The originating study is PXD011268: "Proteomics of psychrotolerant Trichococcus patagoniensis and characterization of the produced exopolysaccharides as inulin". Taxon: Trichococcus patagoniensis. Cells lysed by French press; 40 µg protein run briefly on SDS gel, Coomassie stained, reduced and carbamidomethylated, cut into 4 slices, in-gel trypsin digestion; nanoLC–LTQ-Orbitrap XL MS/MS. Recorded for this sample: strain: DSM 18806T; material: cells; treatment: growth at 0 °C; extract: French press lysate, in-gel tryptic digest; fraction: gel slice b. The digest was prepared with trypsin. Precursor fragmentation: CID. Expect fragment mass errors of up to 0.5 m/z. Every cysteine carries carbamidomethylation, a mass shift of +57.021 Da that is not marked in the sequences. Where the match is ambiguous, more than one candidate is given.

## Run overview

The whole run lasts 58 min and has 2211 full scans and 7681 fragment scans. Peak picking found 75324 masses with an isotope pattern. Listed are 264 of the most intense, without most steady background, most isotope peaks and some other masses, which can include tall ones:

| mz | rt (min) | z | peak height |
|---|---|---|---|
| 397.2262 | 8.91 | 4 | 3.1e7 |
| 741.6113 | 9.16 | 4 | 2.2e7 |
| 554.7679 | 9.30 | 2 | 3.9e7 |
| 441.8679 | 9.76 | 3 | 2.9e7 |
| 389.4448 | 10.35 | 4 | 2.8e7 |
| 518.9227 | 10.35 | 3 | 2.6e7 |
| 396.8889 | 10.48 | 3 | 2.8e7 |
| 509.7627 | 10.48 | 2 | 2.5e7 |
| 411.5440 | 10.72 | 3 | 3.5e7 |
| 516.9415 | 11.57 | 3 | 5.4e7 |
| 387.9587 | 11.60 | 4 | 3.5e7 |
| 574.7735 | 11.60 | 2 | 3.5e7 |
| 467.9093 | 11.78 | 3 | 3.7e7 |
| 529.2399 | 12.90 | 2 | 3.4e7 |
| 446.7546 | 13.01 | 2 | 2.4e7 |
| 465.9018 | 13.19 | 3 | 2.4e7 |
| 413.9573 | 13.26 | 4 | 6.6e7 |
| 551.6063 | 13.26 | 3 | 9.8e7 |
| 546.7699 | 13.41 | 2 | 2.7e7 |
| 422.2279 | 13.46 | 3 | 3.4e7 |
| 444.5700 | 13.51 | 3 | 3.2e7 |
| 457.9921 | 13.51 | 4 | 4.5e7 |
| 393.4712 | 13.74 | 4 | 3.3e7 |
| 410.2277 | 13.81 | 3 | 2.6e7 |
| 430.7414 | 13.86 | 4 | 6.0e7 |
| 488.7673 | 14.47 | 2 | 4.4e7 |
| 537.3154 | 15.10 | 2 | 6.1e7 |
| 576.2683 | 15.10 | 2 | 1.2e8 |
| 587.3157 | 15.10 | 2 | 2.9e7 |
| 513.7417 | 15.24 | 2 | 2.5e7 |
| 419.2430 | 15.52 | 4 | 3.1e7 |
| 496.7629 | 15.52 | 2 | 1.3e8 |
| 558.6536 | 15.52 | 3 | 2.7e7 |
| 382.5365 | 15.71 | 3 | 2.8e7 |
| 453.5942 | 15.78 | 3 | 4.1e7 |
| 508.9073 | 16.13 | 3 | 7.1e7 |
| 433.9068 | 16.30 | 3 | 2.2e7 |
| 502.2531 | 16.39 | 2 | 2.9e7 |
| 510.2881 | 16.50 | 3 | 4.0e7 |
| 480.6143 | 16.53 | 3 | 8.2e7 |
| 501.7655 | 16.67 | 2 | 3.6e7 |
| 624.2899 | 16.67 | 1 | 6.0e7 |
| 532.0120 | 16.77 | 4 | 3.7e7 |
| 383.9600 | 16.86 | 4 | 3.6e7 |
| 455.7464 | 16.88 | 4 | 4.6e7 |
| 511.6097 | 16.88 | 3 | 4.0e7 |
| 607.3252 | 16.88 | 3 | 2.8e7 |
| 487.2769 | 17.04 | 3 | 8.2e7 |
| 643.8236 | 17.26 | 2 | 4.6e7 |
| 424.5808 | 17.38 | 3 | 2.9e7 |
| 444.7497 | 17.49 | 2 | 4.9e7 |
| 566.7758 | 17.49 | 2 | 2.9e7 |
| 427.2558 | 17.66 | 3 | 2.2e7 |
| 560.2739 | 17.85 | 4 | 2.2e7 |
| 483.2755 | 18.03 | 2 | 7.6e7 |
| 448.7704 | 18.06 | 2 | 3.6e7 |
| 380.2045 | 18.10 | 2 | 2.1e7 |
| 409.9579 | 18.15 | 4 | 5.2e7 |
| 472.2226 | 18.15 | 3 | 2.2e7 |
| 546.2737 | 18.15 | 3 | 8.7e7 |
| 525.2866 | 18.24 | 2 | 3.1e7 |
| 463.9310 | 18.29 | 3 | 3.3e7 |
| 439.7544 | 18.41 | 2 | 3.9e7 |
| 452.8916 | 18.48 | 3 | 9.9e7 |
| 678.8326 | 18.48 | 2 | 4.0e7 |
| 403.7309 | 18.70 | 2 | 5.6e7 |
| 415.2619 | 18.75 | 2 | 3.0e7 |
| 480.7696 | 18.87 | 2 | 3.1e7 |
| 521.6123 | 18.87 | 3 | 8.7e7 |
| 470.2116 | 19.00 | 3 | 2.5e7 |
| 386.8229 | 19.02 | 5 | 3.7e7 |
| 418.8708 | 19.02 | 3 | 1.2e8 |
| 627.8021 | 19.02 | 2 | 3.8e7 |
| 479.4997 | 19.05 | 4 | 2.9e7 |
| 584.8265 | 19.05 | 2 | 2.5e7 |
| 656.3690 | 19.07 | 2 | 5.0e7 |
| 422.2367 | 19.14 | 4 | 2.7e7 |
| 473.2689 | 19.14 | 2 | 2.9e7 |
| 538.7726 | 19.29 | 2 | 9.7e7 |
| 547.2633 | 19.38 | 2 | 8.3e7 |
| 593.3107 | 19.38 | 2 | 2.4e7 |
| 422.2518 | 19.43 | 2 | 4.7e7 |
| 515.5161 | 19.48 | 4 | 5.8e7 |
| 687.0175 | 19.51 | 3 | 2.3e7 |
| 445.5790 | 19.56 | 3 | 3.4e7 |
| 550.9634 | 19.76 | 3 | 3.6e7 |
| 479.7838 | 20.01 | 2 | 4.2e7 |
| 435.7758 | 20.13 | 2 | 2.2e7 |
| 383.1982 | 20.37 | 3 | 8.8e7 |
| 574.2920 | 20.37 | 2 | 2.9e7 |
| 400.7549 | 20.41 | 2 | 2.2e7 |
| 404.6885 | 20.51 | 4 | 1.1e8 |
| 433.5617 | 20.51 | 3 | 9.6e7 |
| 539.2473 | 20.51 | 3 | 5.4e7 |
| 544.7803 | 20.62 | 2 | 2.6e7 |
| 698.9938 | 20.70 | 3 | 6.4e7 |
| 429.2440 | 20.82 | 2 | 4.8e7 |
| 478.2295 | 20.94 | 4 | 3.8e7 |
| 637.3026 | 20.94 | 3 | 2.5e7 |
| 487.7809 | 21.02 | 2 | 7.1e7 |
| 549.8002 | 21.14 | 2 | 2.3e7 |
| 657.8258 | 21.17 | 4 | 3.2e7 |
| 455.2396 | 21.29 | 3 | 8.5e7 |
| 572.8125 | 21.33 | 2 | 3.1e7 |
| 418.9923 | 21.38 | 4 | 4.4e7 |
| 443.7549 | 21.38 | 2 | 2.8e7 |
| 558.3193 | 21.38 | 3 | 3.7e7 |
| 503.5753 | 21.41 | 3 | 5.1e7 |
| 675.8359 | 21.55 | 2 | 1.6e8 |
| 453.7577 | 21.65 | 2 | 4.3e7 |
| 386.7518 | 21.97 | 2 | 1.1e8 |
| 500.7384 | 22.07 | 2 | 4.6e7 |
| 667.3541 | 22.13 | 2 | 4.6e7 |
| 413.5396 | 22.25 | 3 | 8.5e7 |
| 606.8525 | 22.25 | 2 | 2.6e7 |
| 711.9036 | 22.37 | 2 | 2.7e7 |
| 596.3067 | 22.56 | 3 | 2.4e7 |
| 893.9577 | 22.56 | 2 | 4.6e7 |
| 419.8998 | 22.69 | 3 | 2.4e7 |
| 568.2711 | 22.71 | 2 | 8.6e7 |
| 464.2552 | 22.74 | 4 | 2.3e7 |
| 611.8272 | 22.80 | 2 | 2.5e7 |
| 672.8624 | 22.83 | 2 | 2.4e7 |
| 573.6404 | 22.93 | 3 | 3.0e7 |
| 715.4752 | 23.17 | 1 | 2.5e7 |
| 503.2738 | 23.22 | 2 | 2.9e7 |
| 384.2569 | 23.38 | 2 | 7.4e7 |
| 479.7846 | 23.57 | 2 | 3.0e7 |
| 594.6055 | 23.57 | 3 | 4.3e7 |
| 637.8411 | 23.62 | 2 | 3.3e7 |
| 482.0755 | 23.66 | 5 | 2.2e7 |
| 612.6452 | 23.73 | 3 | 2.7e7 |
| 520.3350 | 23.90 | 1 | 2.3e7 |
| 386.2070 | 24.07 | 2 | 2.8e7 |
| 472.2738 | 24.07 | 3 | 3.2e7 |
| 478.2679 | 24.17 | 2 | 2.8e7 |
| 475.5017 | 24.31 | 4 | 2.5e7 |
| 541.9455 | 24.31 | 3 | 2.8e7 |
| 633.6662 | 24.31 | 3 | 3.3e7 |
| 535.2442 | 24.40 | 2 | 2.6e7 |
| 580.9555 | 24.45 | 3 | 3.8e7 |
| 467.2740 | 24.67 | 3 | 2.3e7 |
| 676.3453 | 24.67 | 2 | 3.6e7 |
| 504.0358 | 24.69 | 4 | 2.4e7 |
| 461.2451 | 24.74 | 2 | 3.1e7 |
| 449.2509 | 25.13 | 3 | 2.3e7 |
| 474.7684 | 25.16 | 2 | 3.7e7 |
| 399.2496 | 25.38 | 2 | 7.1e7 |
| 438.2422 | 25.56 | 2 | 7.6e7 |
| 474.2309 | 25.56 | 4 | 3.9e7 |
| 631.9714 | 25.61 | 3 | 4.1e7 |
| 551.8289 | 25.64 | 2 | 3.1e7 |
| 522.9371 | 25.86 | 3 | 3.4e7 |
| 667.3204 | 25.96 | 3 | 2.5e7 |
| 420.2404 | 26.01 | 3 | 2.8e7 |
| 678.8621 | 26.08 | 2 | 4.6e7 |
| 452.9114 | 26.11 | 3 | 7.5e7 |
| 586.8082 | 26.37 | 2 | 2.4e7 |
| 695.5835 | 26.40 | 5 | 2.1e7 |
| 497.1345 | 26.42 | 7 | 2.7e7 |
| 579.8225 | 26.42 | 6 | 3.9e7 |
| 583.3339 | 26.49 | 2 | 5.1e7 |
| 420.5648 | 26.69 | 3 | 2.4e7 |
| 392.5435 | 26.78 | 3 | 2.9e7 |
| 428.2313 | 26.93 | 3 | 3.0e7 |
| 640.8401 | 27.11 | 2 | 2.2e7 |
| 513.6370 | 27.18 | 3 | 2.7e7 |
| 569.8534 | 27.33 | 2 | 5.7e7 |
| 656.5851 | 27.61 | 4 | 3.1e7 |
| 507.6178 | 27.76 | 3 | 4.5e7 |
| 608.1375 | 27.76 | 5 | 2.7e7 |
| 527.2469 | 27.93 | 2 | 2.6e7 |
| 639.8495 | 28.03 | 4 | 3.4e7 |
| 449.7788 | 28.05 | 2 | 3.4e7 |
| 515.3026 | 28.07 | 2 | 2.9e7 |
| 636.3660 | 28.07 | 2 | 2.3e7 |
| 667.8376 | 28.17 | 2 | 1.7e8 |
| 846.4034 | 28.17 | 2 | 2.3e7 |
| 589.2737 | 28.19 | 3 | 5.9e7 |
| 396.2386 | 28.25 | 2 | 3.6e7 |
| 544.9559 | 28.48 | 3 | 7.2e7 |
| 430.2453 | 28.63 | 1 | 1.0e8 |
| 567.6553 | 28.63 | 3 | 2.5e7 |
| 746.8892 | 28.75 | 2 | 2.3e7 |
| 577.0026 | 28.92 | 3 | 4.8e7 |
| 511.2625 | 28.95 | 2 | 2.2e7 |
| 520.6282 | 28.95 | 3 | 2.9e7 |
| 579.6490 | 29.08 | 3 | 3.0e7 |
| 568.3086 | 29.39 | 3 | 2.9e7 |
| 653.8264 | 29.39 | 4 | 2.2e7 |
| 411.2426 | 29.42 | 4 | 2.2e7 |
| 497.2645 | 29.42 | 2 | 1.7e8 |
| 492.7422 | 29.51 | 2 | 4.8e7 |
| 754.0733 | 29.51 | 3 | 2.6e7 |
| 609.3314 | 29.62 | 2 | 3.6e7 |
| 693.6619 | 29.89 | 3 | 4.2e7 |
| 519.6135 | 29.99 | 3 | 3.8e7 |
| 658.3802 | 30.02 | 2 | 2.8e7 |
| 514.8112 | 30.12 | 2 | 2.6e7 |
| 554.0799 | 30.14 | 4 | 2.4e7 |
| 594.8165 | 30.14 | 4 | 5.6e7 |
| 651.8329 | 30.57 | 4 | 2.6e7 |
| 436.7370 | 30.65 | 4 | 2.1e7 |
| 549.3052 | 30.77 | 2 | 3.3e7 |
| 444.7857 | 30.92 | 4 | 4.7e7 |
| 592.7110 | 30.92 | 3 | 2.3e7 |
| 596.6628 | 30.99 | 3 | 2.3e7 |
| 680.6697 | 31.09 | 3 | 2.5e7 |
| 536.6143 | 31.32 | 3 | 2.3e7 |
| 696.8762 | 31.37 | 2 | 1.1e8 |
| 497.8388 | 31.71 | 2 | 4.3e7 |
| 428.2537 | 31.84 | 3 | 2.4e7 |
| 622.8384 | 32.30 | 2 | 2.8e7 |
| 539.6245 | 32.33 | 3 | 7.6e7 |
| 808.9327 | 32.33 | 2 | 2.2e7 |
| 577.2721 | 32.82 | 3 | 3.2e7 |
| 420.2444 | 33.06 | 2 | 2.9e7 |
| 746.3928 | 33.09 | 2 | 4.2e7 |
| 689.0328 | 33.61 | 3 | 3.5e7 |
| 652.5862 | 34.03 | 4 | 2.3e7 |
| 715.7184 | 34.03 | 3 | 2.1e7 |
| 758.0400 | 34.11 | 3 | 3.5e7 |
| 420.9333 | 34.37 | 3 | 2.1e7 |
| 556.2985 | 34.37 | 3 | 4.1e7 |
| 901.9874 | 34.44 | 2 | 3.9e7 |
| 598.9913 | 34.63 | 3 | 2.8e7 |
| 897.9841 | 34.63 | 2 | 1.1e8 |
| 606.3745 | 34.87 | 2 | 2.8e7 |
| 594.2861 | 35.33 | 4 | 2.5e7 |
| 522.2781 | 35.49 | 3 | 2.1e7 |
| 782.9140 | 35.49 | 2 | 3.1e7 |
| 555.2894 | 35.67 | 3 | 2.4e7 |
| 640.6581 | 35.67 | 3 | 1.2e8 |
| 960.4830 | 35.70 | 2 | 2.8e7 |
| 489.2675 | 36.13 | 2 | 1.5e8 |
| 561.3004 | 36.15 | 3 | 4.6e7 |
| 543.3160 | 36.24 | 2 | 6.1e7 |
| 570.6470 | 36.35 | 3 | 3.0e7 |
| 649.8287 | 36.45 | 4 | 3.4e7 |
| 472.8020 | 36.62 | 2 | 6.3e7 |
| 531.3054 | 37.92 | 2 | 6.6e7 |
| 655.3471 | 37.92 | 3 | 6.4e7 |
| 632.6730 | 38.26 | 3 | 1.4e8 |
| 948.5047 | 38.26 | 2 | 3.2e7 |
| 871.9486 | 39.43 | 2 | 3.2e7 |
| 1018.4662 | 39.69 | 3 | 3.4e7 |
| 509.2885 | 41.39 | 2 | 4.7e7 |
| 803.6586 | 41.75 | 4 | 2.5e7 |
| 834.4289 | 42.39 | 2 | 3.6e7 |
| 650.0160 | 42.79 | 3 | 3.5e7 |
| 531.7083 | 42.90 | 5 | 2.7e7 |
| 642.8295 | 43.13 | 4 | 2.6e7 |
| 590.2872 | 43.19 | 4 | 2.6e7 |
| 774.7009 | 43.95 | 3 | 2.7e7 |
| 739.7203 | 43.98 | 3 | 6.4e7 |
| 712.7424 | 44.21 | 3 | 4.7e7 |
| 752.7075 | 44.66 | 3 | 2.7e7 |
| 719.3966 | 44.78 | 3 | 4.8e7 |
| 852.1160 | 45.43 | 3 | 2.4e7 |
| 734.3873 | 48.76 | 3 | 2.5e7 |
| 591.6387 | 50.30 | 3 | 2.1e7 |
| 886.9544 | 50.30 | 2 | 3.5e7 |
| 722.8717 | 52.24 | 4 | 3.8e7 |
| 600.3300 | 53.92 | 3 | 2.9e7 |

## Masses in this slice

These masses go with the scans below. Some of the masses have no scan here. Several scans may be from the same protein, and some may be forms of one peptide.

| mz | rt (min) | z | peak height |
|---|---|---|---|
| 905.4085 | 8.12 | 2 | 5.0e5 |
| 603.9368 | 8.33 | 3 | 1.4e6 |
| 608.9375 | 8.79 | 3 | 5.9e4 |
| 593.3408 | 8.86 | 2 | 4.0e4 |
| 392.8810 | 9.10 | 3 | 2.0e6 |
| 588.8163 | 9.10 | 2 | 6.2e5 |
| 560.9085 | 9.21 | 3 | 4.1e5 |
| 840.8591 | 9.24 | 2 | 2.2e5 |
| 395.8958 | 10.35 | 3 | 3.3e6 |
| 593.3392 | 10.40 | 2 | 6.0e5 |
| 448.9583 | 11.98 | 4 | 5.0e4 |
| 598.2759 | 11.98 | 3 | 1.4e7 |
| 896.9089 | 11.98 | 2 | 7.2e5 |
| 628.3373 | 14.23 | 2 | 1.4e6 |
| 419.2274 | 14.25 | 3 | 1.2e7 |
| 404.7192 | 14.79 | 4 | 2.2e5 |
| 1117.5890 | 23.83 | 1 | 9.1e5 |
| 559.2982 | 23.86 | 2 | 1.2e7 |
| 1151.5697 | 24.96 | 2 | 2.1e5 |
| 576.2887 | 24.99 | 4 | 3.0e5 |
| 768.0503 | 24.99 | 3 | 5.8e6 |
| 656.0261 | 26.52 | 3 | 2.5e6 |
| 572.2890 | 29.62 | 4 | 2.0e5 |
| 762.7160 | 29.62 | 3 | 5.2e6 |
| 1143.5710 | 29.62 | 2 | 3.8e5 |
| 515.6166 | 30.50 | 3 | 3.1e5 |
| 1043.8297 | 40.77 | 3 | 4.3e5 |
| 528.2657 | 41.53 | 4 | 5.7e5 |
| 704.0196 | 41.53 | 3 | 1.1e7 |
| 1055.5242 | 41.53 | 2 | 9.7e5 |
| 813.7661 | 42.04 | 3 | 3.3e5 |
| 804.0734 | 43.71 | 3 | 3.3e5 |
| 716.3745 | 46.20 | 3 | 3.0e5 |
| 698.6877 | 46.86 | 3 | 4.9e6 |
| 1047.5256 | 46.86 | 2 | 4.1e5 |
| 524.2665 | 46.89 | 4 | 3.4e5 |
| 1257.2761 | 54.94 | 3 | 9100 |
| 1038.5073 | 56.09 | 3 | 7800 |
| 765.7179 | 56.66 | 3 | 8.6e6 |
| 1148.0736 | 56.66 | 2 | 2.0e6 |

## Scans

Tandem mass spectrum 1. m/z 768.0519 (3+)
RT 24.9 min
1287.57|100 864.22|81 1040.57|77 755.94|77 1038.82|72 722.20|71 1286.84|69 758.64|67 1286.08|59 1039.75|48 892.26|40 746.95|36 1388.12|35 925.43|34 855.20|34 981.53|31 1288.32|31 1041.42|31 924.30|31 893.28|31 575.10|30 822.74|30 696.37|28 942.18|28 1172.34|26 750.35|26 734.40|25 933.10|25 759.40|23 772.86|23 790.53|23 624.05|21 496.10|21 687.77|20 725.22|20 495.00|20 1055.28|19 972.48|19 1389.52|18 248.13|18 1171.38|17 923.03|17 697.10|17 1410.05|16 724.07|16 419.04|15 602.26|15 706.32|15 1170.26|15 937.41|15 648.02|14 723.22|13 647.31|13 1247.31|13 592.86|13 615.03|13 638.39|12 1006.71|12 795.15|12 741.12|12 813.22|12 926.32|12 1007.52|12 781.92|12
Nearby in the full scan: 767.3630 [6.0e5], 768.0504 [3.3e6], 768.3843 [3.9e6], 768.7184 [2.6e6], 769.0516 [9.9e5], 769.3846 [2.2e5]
Putative IDs:
1. GALVSTETGKTTTYGIM(ox)GVEDR (confident)
From: Large ribosomal subunit assembly factor BipA (bipA, A0A2T5IRC9)
Interpreted peaks: 419.04: y3; 575.10: y5; 722.20: y6; 892.26: y8; 1055.28: y9; 772.86: y14++; 822.74: y15++; 981.53: y18++; 687.77: y19+++; 624.05: b13++; 706.32: b14++; 734.40: b15++; 864.22: b17++; 942.18: b19++; 1006.71: b20++; 972.48: y18-H2O++; 781.92: b16-H2O++; 725.22: b15-H2O++ or y20+++; 723.22: y6 13C

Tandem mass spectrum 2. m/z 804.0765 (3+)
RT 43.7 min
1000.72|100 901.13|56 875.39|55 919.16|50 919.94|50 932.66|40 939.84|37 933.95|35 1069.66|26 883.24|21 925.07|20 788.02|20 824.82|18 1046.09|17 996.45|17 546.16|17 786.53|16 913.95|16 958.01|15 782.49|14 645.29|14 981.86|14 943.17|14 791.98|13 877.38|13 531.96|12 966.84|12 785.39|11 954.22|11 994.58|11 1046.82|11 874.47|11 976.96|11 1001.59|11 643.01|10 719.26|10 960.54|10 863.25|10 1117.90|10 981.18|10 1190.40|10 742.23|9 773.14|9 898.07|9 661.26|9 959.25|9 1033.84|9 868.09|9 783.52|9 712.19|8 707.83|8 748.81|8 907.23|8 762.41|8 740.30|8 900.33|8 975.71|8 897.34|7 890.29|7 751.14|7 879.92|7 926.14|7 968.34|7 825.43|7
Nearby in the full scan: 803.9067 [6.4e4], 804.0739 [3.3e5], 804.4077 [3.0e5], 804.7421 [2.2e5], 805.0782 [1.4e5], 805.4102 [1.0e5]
Putative IDs:
1. GTIFIEPGVEIYEGM(ox)IVGENAR (fairly confident)
From: Large ribosomal subunit assembly factor BipA (bipA, A0A2T5IRC9)
Interpreted peaks: 546.16: y5; 645.29: y6; 748.81: y13++; 875.39: y16++; 939.84: y17++; 996.45: y18++; 661.26: b6

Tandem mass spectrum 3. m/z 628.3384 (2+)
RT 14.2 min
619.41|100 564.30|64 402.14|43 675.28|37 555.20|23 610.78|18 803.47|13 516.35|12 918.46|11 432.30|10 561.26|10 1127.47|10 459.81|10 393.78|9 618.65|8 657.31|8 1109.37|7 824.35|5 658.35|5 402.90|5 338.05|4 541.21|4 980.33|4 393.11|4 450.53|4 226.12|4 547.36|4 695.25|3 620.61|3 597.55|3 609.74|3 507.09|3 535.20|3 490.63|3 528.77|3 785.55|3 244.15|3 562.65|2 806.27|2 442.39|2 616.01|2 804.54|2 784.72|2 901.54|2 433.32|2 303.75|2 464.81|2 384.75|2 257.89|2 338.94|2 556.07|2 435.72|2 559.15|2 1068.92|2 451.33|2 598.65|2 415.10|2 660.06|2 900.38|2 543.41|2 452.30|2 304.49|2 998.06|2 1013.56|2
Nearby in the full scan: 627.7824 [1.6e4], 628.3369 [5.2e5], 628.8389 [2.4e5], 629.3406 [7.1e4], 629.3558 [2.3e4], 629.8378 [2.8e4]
Putative IDs:
1. (pyro)-QILDKNEREK (confident)
From: Large ribosomal subunit assembly factor BipA (bipA, A0A2T5IRC9)
Interpreted peaks: 432.30: y3; 561.26: y4; 675.28: y5; 803.47: y6; 402.14: y6++; 918.46: y7; 459.81: y7++; 516.35: y8++; 695.25: b6; 824.35: b7; 980.33: b8; 1109.37: b9; 555.20: b9++; 657.31: y5-H2O; 1127.47: y9-NH3; 806.27: b7-H2O; 564.30: b5-NH3 or y9-H2O++; 619.41: precursor-H2O++; 433.32: y3 13C; 804.54: y6 13C

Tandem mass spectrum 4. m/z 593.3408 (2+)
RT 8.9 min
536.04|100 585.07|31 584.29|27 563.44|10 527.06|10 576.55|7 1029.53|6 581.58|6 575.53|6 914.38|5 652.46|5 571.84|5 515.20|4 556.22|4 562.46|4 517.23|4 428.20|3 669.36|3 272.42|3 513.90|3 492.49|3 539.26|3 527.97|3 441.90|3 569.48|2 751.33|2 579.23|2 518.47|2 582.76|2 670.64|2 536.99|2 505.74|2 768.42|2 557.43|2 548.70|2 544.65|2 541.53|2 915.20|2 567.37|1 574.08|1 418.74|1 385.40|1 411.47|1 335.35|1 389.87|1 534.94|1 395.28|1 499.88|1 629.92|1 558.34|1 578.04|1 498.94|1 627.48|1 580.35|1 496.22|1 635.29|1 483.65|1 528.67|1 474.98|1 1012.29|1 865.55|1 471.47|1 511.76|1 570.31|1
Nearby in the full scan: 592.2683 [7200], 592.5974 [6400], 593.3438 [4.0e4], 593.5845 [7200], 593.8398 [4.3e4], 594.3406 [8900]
Putative IDs:
1. DSTNVIKRPR (confident)
From: Large ribosomal subunit assembly factor BipA (bipA, A0A2T5IRC9)
Interpreted peaks: 428.20: y3; 556.22: y4; 669.36: y5; 441.90: y7++; 492.49: y8++; 536.04: y9++; 517.23: b5; 914.38: b8; 539.26: y4-NH3; 652.46: y5-NH3; 751.33: y6-NH3; 527.06: y9-H2O++; 584.29: precursor-H2O++; 585.07: precursor-NH3++; 915.20: b8 13C

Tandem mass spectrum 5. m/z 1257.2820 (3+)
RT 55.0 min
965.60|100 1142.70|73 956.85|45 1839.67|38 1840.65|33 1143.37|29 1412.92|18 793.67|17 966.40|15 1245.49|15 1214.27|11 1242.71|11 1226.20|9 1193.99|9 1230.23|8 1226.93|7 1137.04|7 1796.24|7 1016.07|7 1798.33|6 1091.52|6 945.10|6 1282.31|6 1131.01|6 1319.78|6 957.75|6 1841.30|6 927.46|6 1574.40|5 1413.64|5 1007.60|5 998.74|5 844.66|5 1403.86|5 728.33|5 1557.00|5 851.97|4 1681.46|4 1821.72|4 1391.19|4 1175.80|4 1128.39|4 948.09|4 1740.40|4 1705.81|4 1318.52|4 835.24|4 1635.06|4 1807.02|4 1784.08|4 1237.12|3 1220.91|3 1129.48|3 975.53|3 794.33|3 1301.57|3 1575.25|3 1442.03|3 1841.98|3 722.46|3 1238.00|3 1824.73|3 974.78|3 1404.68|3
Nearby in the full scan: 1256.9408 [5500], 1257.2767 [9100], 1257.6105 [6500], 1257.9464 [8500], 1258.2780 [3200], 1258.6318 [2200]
Putative IDs:
1. EVDGVRCEPFERVQIDTPEEYMGSVIETISQR picked at isotope +1 (leaning)
2. EVDGVRCEPFERVQ(deam)IDTPEEYMGSVIETISQR (doubtful)
Either deamidation, or the instrument picked a heavier isotope.
From: Large ribosomal subunit assembly factor BipA (bipA, A0A2T5IRC9), if the peptide is right
Interpreted peaks, taking the likeliest candidate: 1839.67: y16; 1226.20: y21++; 1557.00: y26++; 1635.06: y27++; 1142.70: y29+++; 945.10: b8; 1318.52: b11; 965.60: b16++; 1193.99: b20++; 956.85: b16-NH3++ or b16-H2O++; 1412.92: y24++ or b24++; 1840.65: y16 13C

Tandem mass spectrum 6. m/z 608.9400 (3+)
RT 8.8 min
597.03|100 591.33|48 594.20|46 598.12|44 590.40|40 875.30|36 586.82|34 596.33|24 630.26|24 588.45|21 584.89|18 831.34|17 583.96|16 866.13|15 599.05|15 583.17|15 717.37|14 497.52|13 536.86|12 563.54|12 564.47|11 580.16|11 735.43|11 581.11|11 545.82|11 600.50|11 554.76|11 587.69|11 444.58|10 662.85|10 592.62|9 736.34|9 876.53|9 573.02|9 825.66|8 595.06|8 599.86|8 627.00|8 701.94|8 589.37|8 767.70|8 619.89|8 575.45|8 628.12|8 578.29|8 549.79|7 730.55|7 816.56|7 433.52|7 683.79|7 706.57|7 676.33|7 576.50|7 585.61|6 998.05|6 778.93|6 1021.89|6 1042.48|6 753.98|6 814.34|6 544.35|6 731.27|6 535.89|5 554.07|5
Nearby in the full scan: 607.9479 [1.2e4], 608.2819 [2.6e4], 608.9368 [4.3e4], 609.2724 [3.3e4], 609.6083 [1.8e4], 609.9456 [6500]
Putative IDs:
1. KAEM(ox)QDM(ox)QNSGNGQVR (confident)
From: Large ribosomal subunit assembly factor BipA (bipA, A0A2T5IRC9)
Interpreted peaks: 630.26: y6; 717.37: y7; 831.34: y8; 866.13: b7; 497.52: b8++; 554.76: b9++; 627.00: b11++; 683.79: b12++; 825.66: b15++; 814.34: y8-NH3

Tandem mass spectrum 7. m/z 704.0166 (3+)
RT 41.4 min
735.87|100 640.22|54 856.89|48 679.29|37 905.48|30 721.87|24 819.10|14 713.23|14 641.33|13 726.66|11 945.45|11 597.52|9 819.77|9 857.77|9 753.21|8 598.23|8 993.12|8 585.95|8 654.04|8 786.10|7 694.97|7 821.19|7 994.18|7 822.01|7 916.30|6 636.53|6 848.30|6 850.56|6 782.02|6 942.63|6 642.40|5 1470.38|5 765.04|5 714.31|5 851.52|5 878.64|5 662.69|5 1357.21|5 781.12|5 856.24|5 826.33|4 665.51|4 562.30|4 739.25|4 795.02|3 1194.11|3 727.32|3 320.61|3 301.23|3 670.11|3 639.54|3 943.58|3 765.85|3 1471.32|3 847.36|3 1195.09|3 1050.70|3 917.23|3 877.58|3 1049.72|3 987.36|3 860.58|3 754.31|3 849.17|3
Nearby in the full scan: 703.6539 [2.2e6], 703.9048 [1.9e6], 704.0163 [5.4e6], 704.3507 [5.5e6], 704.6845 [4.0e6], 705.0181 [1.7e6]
Putative IDs:
1. GYGIM(ox)AHTFEAYLPELPGK (confident)
From: Large ribosomal subunit assembly factor BipA (bipA, A0A2T5IRC9)
Interpreted peaks: 640.22: y6; 320.61: y6++; 753.21: y7; 916.30: y8; 987.36: y9; 945.45: y17++; 847.36: b8; 562.30: b10++; 597.52: b11++; 679.29: b12++; 1470.38: b13; 735.87: b13++; 905.48: b16++; 726.66: b13-H2O++; 819.10: a8; 641.33: y6 13C; 754.31: y7 13C; 917.23: y8 13C; 1471.32: b13 13C

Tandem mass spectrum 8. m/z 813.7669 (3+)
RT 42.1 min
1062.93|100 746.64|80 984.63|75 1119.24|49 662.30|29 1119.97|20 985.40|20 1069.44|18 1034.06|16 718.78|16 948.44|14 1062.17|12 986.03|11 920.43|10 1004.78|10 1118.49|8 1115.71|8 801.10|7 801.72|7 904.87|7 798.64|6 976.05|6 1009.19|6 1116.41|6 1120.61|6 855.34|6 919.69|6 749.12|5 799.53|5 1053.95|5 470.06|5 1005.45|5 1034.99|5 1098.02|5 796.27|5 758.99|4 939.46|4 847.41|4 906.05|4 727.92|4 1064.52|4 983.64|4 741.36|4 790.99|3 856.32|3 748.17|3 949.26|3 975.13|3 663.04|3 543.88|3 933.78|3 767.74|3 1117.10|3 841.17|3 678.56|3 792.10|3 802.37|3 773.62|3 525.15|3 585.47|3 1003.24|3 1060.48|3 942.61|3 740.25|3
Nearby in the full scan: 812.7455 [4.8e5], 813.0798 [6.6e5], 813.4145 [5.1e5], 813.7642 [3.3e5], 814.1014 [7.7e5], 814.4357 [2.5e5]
Putative IDs:
1. DSVELSDGTVIPTHTLIWTAGVK (fairly confident)
From: NADH:ubiquinone reductase (non-electrogenic) (C8U37_11119, A0A2T5IJB6)
Interpreted peaks: 1119.24: y21++; 746.64: b7; 1069.44: b20++

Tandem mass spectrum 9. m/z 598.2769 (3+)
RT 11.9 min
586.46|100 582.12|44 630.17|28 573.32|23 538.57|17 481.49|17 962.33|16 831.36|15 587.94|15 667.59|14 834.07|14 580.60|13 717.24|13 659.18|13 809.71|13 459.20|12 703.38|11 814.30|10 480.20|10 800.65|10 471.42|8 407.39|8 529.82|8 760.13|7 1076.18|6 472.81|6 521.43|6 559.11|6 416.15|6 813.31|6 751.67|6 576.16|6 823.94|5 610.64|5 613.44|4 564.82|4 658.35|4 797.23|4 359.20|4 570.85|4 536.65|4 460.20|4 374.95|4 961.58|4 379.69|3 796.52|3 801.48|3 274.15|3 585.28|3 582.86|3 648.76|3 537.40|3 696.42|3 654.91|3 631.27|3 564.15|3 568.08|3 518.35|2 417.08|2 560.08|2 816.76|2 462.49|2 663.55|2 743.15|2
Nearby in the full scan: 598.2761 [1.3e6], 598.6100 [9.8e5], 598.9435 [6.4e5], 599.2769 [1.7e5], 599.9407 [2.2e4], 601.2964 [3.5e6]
Relative to scan 6, the neutral mass is about 31.99 Da lighter. Recurring here: scan 6's y6, y7 and y8. Moved by the same mass, divided by the ion's charge: that scan's b7 to 834.07, b8++ to 481.49, b9++ to 538.57, b11++ to 610.64, b15++ to 809.71.
Putative IDs:
1. KAEMQDMQNSGNGQVR (confident)
From: Large ribosomal subunit assembly factor BipA (bipA, A0A2T5IRC9)
Interpreted peaks: 274.15: y2; 459.20: y4; 630.17: y6; 717.24: y7; 831.36: y8; 416.15: y8++; 480.20: y9++; 797.23: y14++; 587.94: b5; 703.38: b6; 834.07: b7; 962.33: b8; 481.49: b8++; 538.57: b9++; 582.12: b10++; 610.64: b11++; 696.42: b13++; 809.71: b15++; 814.30: y8-NH3; 573.32: y5 or b10-H2O++; 667.59: b12++ or y12++; 631.27: y6 13C

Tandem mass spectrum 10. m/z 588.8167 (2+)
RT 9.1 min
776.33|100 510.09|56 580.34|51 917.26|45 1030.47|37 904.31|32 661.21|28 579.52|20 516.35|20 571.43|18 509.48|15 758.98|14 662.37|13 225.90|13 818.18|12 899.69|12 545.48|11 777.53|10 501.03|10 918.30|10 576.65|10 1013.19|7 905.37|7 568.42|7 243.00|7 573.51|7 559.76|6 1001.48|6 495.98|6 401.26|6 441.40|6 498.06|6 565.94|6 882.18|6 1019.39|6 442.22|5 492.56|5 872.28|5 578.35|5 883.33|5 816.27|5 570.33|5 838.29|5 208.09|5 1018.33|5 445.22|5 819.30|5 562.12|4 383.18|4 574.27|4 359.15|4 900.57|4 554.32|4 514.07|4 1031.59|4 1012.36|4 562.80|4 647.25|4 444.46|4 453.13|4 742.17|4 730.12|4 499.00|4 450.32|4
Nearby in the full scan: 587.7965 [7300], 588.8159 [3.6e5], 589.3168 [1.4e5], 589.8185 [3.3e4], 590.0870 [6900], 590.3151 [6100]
Putative IDs:
1. SANKDSTNVIK (confident)
From: Large ribosomal subunit assembly factor BipA (bipA, A0A2T5IRC9)
Interpreted peaks: 359.15: y3; 661.21: y6; 776.33: y7; 904.31: y8; 1018.33: y9; 510.09: y9++; 545.48: y10++; 818.18: b8; 917.26: b9; 1030.47: b10; 243.00: y2-NH3; 383.18: b4-H2O; 498.06: b5-H2O; 1012.36: b10-H2O; 579.52: precursor-H2O++; 662.37: y6 13C; 819.30: b8 13C; 905.37: y8 13C; 918.30: b9 13C; 1031.59: b10 13C

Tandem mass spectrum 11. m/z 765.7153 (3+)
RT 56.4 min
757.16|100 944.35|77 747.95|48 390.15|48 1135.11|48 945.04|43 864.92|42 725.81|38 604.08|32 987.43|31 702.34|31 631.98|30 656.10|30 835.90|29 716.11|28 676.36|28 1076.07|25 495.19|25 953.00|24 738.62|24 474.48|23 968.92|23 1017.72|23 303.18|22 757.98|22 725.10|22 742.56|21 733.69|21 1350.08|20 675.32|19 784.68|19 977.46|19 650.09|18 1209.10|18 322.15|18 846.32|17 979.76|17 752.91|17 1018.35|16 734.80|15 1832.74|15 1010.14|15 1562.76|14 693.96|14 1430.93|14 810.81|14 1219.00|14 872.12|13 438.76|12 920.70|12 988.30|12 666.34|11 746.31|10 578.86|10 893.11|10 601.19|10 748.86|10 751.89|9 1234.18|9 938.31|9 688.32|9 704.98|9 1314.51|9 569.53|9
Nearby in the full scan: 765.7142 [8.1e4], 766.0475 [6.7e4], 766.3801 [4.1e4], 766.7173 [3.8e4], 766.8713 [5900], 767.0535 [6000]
Putative IDs:
1. VQIDTPEEYMGSVIETISQR (fairly confident)
From: Large ribosomal subunit assembly factor BipA (bipA, A0A2T5IRC9)
Interpreted peaks: 303.18: y2; 390.15: y3; 604.08: y5; 846.32: y7; 757.16: y13++; 920.70: y16++; 631.98: b11++; 725.81: b13++; 1562.76: b14; 747.95: y13-H2O++; 968.92: y17-H2O++; 944.35: b17-H2O++; 716.11: b13-H2O++ or y6-NH3

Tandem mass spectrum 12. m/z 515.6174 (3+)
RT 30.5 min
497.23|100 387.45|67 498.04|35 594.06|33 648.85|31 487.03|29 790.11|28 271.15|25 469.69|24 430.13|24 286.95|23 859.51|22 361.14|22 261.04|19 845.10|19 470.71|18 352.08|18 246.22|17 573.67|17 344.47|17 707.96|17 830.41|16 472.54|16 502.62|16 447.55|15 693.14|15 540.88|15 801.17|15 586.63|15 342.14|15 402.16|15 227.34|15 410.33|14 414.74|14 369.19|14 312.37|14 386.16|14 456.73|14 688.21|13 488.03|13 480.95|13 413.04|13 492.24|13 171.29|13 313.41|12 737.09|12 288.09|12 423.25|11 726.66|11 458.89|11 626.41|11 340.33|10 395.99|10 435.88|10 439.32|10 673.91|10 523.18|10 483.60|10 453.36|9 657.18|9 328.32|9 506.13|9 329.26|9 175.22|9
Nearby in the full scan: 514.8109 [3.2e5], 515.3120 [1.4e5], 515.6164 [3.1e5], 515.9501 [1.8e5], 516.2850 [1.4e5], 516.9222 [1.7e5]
Putative IDs: unknown

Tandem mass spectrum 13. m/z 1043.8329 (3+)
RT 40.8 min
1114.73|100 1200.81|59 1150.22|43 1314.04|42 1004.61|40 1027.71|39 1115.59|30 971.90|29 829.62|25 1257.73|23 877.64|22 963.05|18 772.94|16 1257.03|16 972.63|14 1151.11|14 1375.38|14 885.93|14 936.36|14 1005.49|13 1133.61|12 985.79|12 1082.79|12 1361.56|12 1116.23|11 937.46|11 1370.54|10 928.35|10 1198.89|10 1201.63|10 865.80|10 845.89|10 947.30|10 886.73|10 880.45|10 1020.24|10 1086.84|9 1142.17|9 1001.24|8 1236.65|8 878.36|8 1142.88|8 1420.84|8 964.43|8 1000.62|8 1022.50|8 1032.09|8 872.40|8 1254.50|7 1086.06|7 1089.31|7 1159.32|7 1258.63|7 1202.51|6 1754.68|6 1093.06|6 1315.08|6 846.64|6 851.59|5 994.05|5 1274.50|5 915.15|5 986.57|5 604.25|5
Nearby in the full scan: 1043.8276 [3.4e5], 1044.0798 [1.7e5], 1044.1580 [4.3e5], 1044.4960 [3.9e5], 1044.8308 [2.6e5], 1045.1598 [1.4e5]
Putative IDs:
1. CEPFERVQIDTPEEYM(ox)GSVIETISQR (confident)
From: Large ribosomal subunit assembly factor BipA (bipA, A0A2T5IRC9)
Interpreted peaks: 604.25: y5; 1236.65: y11; 829.62: y14++; 1754.68: y15; 878.36: y15++; 928.35: y16++; 985.79: y17++; 915.15: y23+++; 1420.84: y24++; 1159.32: b9; 1274.50: b10; 865.80: b14++; 947.30: b15++; 1093.06: b18++; 1142.88: b19++; 1198.89: b20++; 1314.04: b22++; 1370.54: b23++; 1133.61: b19-H2O++; 1254.50: b21-H2O++; 1361.56: b23-H2O++

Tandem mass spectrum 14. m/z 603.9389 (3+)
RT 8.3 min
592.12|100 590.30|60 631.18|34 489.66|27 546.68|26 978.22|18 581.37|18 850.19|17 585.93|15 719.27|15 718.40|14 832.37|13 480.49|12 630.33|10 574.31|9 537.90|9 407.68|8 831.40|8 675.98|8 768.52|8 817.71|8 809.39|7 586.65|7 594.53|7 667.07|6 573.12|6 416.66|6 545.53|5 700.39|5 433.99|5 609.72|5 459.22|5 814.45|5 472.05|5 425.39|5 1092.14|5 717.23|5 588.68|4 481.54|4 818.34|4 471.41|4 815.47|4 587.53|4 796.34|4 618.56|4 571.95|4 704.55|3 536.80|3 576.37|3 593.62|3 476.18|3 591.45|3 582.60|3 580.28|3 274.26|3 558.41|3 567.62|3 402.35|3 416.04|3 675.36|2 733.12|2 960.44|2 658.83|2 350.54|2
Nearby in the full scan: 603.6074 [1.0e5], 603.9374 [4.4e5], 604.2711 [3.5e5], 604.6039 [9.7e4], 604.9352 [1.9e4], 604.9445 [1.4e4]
Against scan 9, the neutral mass is about 16.99 Da heavier. Recurring here: scan 9's y2. Shifted by that mass, divided by the ion's charge: scan 9's b8++ to 489.66, b10++ to 590.30, b15++ to 818.34.
Putative IDs:
1. KAEM(ox)QDMQNSGN(deam)GQVR (fairly confident)
2. KAEMQDM(ox)QNSGN(deam)GQVR (doubtful)
These differ only in where the modification sits.
From: Large ribosomal subunit assembly factor BipA (bipA, A0A2T5IRC9)
Interpreted peaks, taking the likeliest candidate: 274.26: y2; 402.35: y3; 574.31: y5; 631.18: y6; 718.40: y7; 476.18: b4; 719.27: b6; 850.19: b7; 978.22: b8; 489.66: b8++; 590.30: b10++; 818.34: b15++; 700.39: y7-H2O; 407.68: y8-H2O++; 581.37: b10-H2O++; 480.49: y9++ or b8-H2O++; 546.68: b9++ or y10++

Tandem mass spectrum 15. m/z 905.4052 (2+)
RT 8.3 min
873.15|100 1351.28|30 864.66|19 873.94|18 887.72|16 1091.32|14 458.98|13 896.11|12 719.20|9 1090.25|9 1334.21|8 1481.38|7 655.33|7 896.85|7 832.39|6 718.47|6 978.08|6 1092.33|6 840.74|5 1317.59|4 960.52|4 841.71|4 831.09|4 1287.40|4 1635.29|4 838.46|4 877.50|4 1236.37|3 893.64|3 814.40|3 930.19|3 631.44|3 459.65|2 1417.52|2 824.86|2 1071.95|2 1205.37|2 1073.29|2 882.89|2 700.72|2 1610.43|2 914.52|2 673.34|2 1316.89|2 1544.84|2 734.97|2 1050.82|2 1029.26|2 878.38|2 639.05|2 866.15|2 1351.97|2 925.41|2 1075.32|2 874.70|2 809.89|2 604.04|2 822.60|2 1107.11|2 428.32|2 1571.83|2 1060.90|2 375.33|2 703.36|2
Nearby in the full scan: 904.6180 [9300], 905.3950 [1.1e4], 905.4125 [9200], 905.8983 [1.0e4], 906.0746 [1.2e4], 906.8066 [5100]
Putative IDs:
1. KAEM(ox)QDMQNSGN(deam)GQVR (fairly confident)
From: Large ribosomal subunit assembly factor BipA (bipA, A0A2T5IRC9)
Interpreted peaks: 1091.32: y10; 1481.38: y13; 1610.43: y14; 719.20: b6; 978.08: b8; 1236.37: b11; 1351.28: b12; 1635.29: b15; 1073.29: y10-H2O; 458.98: b4-NH3 or y4; 896.11: precursor-H2O++

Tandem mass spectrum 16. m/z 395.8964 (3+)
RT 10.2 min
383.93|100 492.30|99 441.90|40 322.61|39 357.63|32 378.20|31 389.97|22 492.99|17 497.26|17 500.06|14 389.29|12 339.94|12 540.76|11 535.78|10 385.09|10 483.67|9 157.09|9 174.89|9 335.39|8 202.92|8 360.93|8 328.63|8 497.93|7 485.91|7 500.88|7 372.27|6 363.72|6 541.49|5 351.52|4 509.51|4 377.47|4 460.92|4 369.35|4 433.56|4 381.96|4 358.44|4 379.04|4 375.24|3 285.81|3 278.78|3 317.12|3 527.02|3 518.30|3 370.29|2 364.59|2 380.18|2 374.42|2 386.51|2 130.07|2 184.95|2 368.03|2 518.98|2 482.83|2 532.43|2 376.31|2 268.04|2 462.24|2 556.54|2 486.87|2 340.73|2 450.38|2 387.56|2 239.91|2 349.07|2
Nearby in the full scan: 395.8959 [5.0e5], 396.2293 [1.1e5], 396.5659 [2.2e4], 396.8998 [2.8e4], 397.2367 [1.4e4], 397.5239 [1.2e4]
The same neutral mass as scan 4, in a different charge state. Shared peaks include scan 4's y7++, y8++ and y9++.
Putative IDs:
1. DSTNVIKRPR (confident)
From: Large ribosomal subunit assembly factor BipA (bipA, A0A2T5IRC9)
Interpreted peaks: 335.39: y5++; 441.90: y7++; 492.30: y8++; 535.78: y9++; 357.63: y9+++; 202.92: b2; 157.09: y1-H2O; 497.26: b9-H2O++; 174.89: y1 or a2; 389.97: precursor-H2O+++

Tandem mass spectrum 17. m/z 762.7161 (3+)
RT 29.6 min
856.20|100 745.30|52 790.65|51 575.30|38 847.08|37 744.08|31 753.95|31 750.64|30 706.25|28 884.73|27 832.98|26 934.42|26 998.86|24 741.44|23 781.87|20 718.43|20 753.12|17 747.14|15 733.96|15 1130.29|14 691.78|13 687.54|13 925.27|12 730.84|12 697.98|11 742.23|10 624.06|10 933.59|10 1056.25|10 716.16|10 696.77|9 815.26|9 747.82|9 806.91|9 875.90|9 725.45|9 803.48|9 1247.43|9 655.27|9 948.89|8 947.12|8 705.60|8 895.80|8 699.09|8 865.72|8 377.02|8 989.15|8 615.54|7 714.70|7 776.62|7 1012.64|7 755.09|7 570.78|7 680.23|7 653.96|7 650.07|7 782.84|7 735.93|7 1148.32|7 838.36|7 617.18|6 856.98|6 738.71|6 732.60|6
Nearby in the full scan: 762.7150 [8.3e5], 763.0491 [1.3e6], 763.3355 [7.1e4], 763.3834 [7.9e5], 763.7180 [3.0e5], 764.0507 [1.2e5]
Compared with scan 1, this peptide measures about 16.01 Da lighter. Recurring here: scan 1's y5. Moved by the same mass, divided by the ion's charge: that scan's b17++ to 856.20, b19++ to 934.42, b20++ to 998.86, y6 to 706.25.
Putative IDs:
1. GALVSTETGKTTTYGIMGVEDR (confident)
From: Large ribosomal subunit assembly factor BipA (bipA, A0A2T5IRC9)
Interpreted peaks: 575.30: y5; 706.25: y6; 570.78: y10++; 735.93: y13++; 815.26: y15++; 744.08: y21+++; 790.65: b16++; 856.20: b17++; 934.42: b19++; 998.86: b20++; 741.44: b8-H2O; 615.54: b13-H2O++; 725.45: b15-H2O++; 781.87: b16-H2O++; 875.90: b18-H2O++

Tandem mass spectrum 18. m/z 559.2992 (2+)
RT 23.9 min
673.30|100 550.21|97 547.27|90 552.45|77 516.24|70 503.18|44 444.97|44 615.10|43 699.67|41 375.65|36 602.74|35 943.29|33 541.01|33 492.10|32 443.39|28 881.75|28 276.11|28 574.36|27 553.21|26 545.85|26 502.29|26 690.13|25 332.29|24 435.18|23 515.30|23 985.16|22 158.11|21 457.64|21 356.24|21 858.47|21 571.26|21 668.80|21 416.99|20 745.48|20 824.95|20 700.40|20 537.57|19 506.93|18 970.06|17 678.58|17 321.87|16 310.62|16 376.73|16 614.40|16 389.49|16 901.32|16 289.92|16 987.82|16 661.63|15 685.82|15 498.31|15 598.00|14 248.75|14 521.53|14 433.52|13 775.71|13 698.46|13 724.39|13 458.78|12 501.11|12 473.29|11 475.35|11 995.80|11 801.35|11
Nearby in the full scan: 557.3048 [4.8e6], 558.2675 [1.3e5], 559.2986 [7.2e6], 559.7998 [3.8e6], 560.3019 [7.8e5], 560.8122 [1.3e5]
Putative IDs:
1. DTDIAVNITR (confident)
From: Large ribosomal subunit assembly factor BipA (bipA, A0A2T5IRC9)
Interpreted peaks: 276.11: y2; 503.18: y4; 673.30: y6; 901.32: y8; 444.97: b4; 516.24: b5; 615.10: b6; 943.29: b9; 550.21: precursor-H2O++

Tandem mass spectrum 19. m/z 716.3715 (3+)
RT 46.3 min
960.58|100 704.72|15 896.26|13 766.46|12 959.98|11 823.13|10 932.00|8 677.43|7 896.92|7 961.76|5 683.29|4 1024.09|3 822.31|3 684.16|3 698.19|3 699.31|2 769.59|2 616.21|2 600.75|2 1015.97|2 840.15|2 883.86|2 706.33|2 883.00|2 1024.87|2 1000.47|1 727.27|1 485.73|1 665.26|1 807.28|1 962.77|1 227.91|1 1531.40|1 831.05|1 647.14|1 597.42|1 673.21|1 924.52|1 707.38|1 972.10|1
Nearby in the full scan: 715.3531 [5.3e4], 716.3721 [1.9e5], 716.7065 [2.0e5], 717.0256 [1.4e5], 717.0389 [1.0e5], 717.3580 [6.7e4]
Putative IDs:
1. VQGAFISDEEVEHIVTFVK (confident)
From: DNA translocase FtsK (C8U37_10727, A0A2T5ILK2)
Interpreted peaks: 600.75: y10++; 766.46: y13++; 823.13: y14++; 896.26: y15++; 932.00: y16++; 960.58: y17++; 616.21: b6

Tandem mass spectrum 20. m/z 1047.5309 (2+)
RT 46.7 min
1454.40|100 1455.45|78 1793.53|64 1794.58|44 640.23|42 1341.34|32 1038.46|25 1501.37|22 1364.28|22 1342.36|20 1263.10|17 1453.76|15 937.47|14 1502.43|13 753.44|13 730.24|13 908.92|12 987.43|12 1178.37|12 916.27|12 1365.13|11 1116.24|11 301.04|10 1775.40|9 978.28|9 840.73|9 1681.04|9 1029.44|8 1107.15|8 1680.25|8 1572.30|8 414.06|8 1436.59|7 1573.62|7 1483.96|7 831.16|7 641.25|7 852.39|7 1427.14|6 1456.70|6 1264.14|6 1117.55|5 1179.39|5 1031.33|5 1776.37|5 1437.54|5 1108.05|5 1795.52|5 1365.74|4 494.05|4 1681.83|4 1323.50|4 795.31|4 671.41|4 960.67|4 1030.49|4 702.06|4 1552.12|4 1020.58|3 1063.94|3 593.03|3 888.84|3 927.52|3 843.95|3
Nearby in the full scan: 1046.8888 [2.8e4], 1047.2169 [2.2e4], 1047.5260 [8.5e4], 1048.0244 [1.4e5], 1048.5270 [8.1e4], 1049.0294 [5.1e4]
Against scan 7, the neutral mass is about 15.98 Da lighter. The peaks in common include that scan's y6, y7, y8 and y9. Moved by the same mass, divided by the ion's charge: scan 7's b8 to 831.16, b13 to 1454.40, y17++ to 937.47.
Putative IDs:
1. GYGIMAHTFEAYLPELPGK (confident)
From: Large ribosomal subunit assembly factor BipA (bipA, A0A2T5IRC9)
Interpreted peaks: 301.04: y3; 414.06: y4; 640.23: y6; 753.44: y7; 916.27: y8; 987.43: y9; 1116.24: y10; 1364.28: y12; 1501.37: y13; 852.39: y15++; 908.92: y16++; 937.47: y17++; 593.03: b6; 730.24: b7; 831.16: b8; 978.28: b9; 1107.15: b10; 1178.37: b11; 1341.34: b12; 1454.40: b13; 840.73: b15++; 1793.53: b16; 1323.50: b12-H2O; 1436.59: b13-H2O; 702.06: a7; 1038.46: precursor-H2O++; 641.25: y6 13C; 1108.05: b10 13C; 1179.39: b11 13C; 1342.36: b12 13C; 1365.13: y12 13C; 1437.54: b13-H2O 13C; 1455.45: b13 13C; 1502.43: y13 13C; 1794.58: b16 13C

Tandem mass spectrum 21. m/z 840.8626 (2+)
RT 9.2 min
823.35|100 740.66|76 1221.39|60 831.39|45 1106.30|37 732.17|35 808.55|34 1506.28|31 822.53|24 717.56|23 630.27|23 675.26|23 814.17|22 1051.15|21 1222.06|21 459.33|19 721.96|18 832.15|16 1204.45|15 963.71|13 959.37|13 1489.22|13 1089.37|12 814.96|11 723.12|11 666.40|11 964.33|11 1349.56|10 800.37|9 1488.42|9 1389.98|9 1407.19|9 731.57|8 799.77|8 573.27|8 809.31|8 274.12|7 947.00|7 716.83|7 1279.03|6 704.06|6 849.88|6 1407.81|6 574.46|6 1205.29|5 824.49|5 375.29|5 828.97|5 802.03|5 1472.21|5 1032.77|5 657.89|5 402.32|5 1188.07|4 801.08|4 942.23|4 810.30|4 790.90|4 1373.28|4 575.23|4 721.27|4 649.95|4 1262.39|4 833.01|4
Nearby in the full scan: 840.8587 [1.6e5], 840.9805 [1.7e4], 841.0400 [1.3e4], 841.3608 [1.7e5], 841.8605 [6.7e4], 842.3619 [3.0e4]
Relative to scan 6, this peptide measures about 144.09 Da lighter. Recurring here: scan 6's y6 and y8. Shifted by that mass: scan 6's b7 to 721.96 (b6 here), y7 to 573.27 (y5 here).
Putative IDs:
1. AEMQDM(ox)QNSGNGQVR (confident)
From: Large ribosomal subunit assembly factor BipA (bipA, A0A2T5IRC9)
Interpreted peaks: 274.12: y2; 402.32: y3; 459.33: y4; 573.27: y5; 630.27: y6; 831.39: y8; 959.37: y9; 1106.30: y10; 1221.39: y11; 1349.56: y12; 675.26: y12++; 740.66: y13++; 721.96: b6; 964.33: b8; 1051.15: b9; 1407.19: b13; 1506.28: b14; 814.17: y8-NH3; 942.23: y9-NH3; 1089.37: y10-NH3; 666.40: y12-H2O++; 704.06: b6-H2O; 1262.39: b12-NH3; 1488.42: b14-H2O; 1204.45: b11-H2O or y11-NH3

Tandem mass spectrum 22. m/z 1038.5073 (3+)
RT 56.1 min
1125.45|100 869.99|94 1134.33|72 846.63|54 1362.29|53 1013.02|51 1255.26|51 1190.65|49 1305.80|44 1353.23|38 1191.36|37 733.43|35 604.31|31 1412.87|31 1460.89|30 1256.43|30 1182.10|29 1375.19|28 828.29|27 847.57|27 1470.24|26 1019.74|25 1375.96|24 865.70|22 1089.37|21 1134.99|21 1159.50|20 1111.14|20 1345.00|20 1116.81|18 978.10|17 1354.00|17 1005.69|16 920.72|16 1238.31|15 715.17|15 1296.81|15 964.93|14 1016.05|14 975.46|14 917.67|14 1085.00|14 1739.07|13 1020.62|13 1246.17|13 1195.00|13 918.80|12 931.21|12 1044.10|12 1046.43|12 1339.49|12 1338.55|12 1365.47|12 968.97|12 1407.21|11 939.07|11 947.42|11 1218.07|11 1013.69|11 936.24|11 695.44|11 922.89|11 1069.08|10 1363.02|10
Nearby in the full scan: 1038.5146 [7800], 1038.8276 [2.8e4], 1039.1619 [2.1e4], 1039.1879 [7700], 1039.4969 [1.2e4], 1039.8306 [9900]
Relative to scan 13, this peptide measures about 15.98 Da lighter. Shared peaks include that scan's b9, b15++ and y5. Moved by the same mass, divided by the ion's charge: scan 13's b18++ to 1085.00, b20++ to 1191.36, b23++ to 1363.02, y15++ to 869.99, y16++ to 920.72.
Putative IDs:
1. CEPFERVQIDTPEEYMGSVIETISQR (fairly confident)
From: Large ribosomal subunit assembly factor BipA (bipA, A0A2T5IRC9)
Interpreted peaks: 604.31: y5; 733.43: y6; 846.63: y7; 869.99: y15++; 920.72: y16++; 978.10: y17++; 1412.87: y24++; 1046.43: b8; 1159.50: b9; 947.42: b15++; 1013.02: b16++; 1085.00: b18++; 1134.33: b19++; 1191.36: b20++; 1363.02: b23++; 1470.24: b25++; 1125.45: b19-H2O++; 1182.10: b20-H2O++; 847.57: y7 13C

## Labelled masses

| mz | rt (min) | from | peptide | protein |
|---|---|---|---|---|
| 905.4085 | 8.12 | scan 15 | KAEM(ox)QDMQNSGN(deam)GQVR | bipA |
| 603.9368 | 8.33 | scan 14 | KAEM(ox)QDMQNSGN(deam)GQVR (site uncertain) | bipA |
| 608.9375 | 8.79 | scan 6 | KAEM(ox)QDM(ox)QNSGNGQVR | bipA |
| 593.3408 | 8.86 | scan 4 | DSTNVIKRPR | bipA |
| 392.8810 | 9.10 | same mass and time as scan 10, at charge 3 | SANKDSTNVIK | bipA |
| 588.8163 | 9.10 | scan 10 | SANKDSTNVIK | bipA |
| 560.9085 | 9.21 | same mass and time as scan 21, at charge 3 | AEMQDM(ox)QNSGNGQVR | bipA |
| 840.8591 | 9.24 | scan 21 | AEMQDM(ox)QNSGNGQVR | bipA |
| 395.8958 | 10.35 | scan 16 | DSTNVIKRPR | bipA |
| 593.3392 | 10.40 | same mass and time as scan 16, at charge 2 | DSTNVIKRPR | bipA |
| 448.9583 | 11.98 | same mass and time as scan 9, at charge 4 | KAEMQDMQNSGNGQVR | bipA |
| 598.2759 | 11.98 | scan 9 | KAEMQDMQNSGNGQVR | bipA |
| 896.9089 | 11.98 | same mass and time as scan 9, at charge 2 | KAEMQDMQNSGNGQVR | bipA |
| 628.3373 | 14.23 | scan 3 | (pyro)-QILDKNEREK | bipA |
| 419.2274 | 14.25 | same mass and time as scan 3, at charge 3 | (pyro)-QILDKNEREK | bipA |
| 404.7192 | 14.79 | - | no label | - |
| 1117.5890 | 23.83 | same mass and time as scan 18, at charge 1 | DTDIAVNITR | bipA |
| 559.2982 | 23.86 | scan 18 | DTDIAVNITR | bipA |
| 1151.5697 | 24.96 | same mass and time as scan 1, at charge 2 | GALVSTETGKTTTYGIM(ox)GVEDR | bipA |
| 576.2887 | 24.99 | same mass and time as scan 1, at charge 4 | GALVSTETGKTTTYGIM(ox)GVEDR | bipA |
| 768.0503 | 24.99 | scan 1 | GALVSTETGKTTTYGIM(ox)GVEDR | bipA |
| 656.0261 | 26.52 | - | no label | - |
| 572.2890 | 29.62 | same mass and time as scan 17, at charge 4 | GALVSTETGKTTTYGIMGVEDR | bipA |
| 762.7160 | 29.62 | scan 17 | GALVSTETGKTTTYGIMGVEDR | bipA |
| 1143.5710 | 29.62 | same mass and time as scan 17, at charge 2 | GALVSTETGKTTTYGIMGVEDR | bipA |
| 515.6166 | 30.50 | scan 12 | no label | - |
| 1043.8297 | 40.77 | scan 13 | CEPFERVQIDTPEEYM(ox)GSVIETISQR | bipA |
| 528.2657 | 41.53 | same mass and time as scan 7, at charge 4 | GYGIM(ox)AHTFEAYLPELPGK | bipA |
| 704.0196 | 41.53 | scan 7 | GYGIM(ox)AHTFEAYLPELPGK | bipA |
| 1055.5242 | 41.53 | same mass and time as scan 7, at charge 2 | GYGIM(ox)AHTFEAYLPELPGK | bipA |
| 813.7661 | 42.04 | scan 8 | DSVELSDGTVIPTHTLIWTAGVK | NADH:ubiquinone reductase (non-electrogenic) (A0A2T5IJB6) |
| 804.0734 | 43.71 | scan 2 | GTIFIEPGVEIYEGM(ox)IVGENAR | bipA |
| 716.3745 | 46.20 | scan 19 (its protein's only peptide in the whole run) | VQGAFISDEEVEHIVTFVK | DNA translocase FtsK (A0A2T5ILK2) (rests on one peptide) |
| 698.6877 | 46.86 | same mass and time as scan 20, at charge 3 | GYGIMAHTFEAYLPELPGK | bipA |
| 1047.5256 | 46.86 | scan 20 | GYGIMAHTFEAYLPELPGK | bipA |
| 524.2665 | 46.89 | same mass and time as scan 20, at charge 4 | GYGIMAHTFEAYLPELPGK | bipA |
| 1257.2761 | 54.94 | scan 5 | EVDGVRCEPFERVQIDTPEEYMGSVIETISQR picked at isotope +1 (uncertain) | bipA, if the peptide is right |
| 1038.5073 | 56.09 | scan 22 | CEPFERVQIDTPEEYMGSVIETISQR | bipA |
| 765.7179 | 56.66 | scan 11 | VQIDTPEEYMGSVIETISQR | bipA |
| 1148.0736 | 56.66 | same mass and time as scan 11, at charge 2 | VQIDTPEEYMGSVIETISQR | bipA |

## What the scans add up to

- Scans 1, 2, 3, 4, 6, 7, 9, 10, 11, 13, 14, 15, 16, 17, 18, 20, 21 and 22: 11 peptides of Large ribosomal subunit assembly factor BipA (bipA, A0A2T5IRC9). These scans cover residues 401-442, 465-483, 490-543, 552-565 and 594-603 of its 612 residues. Scan 5 may belong here too.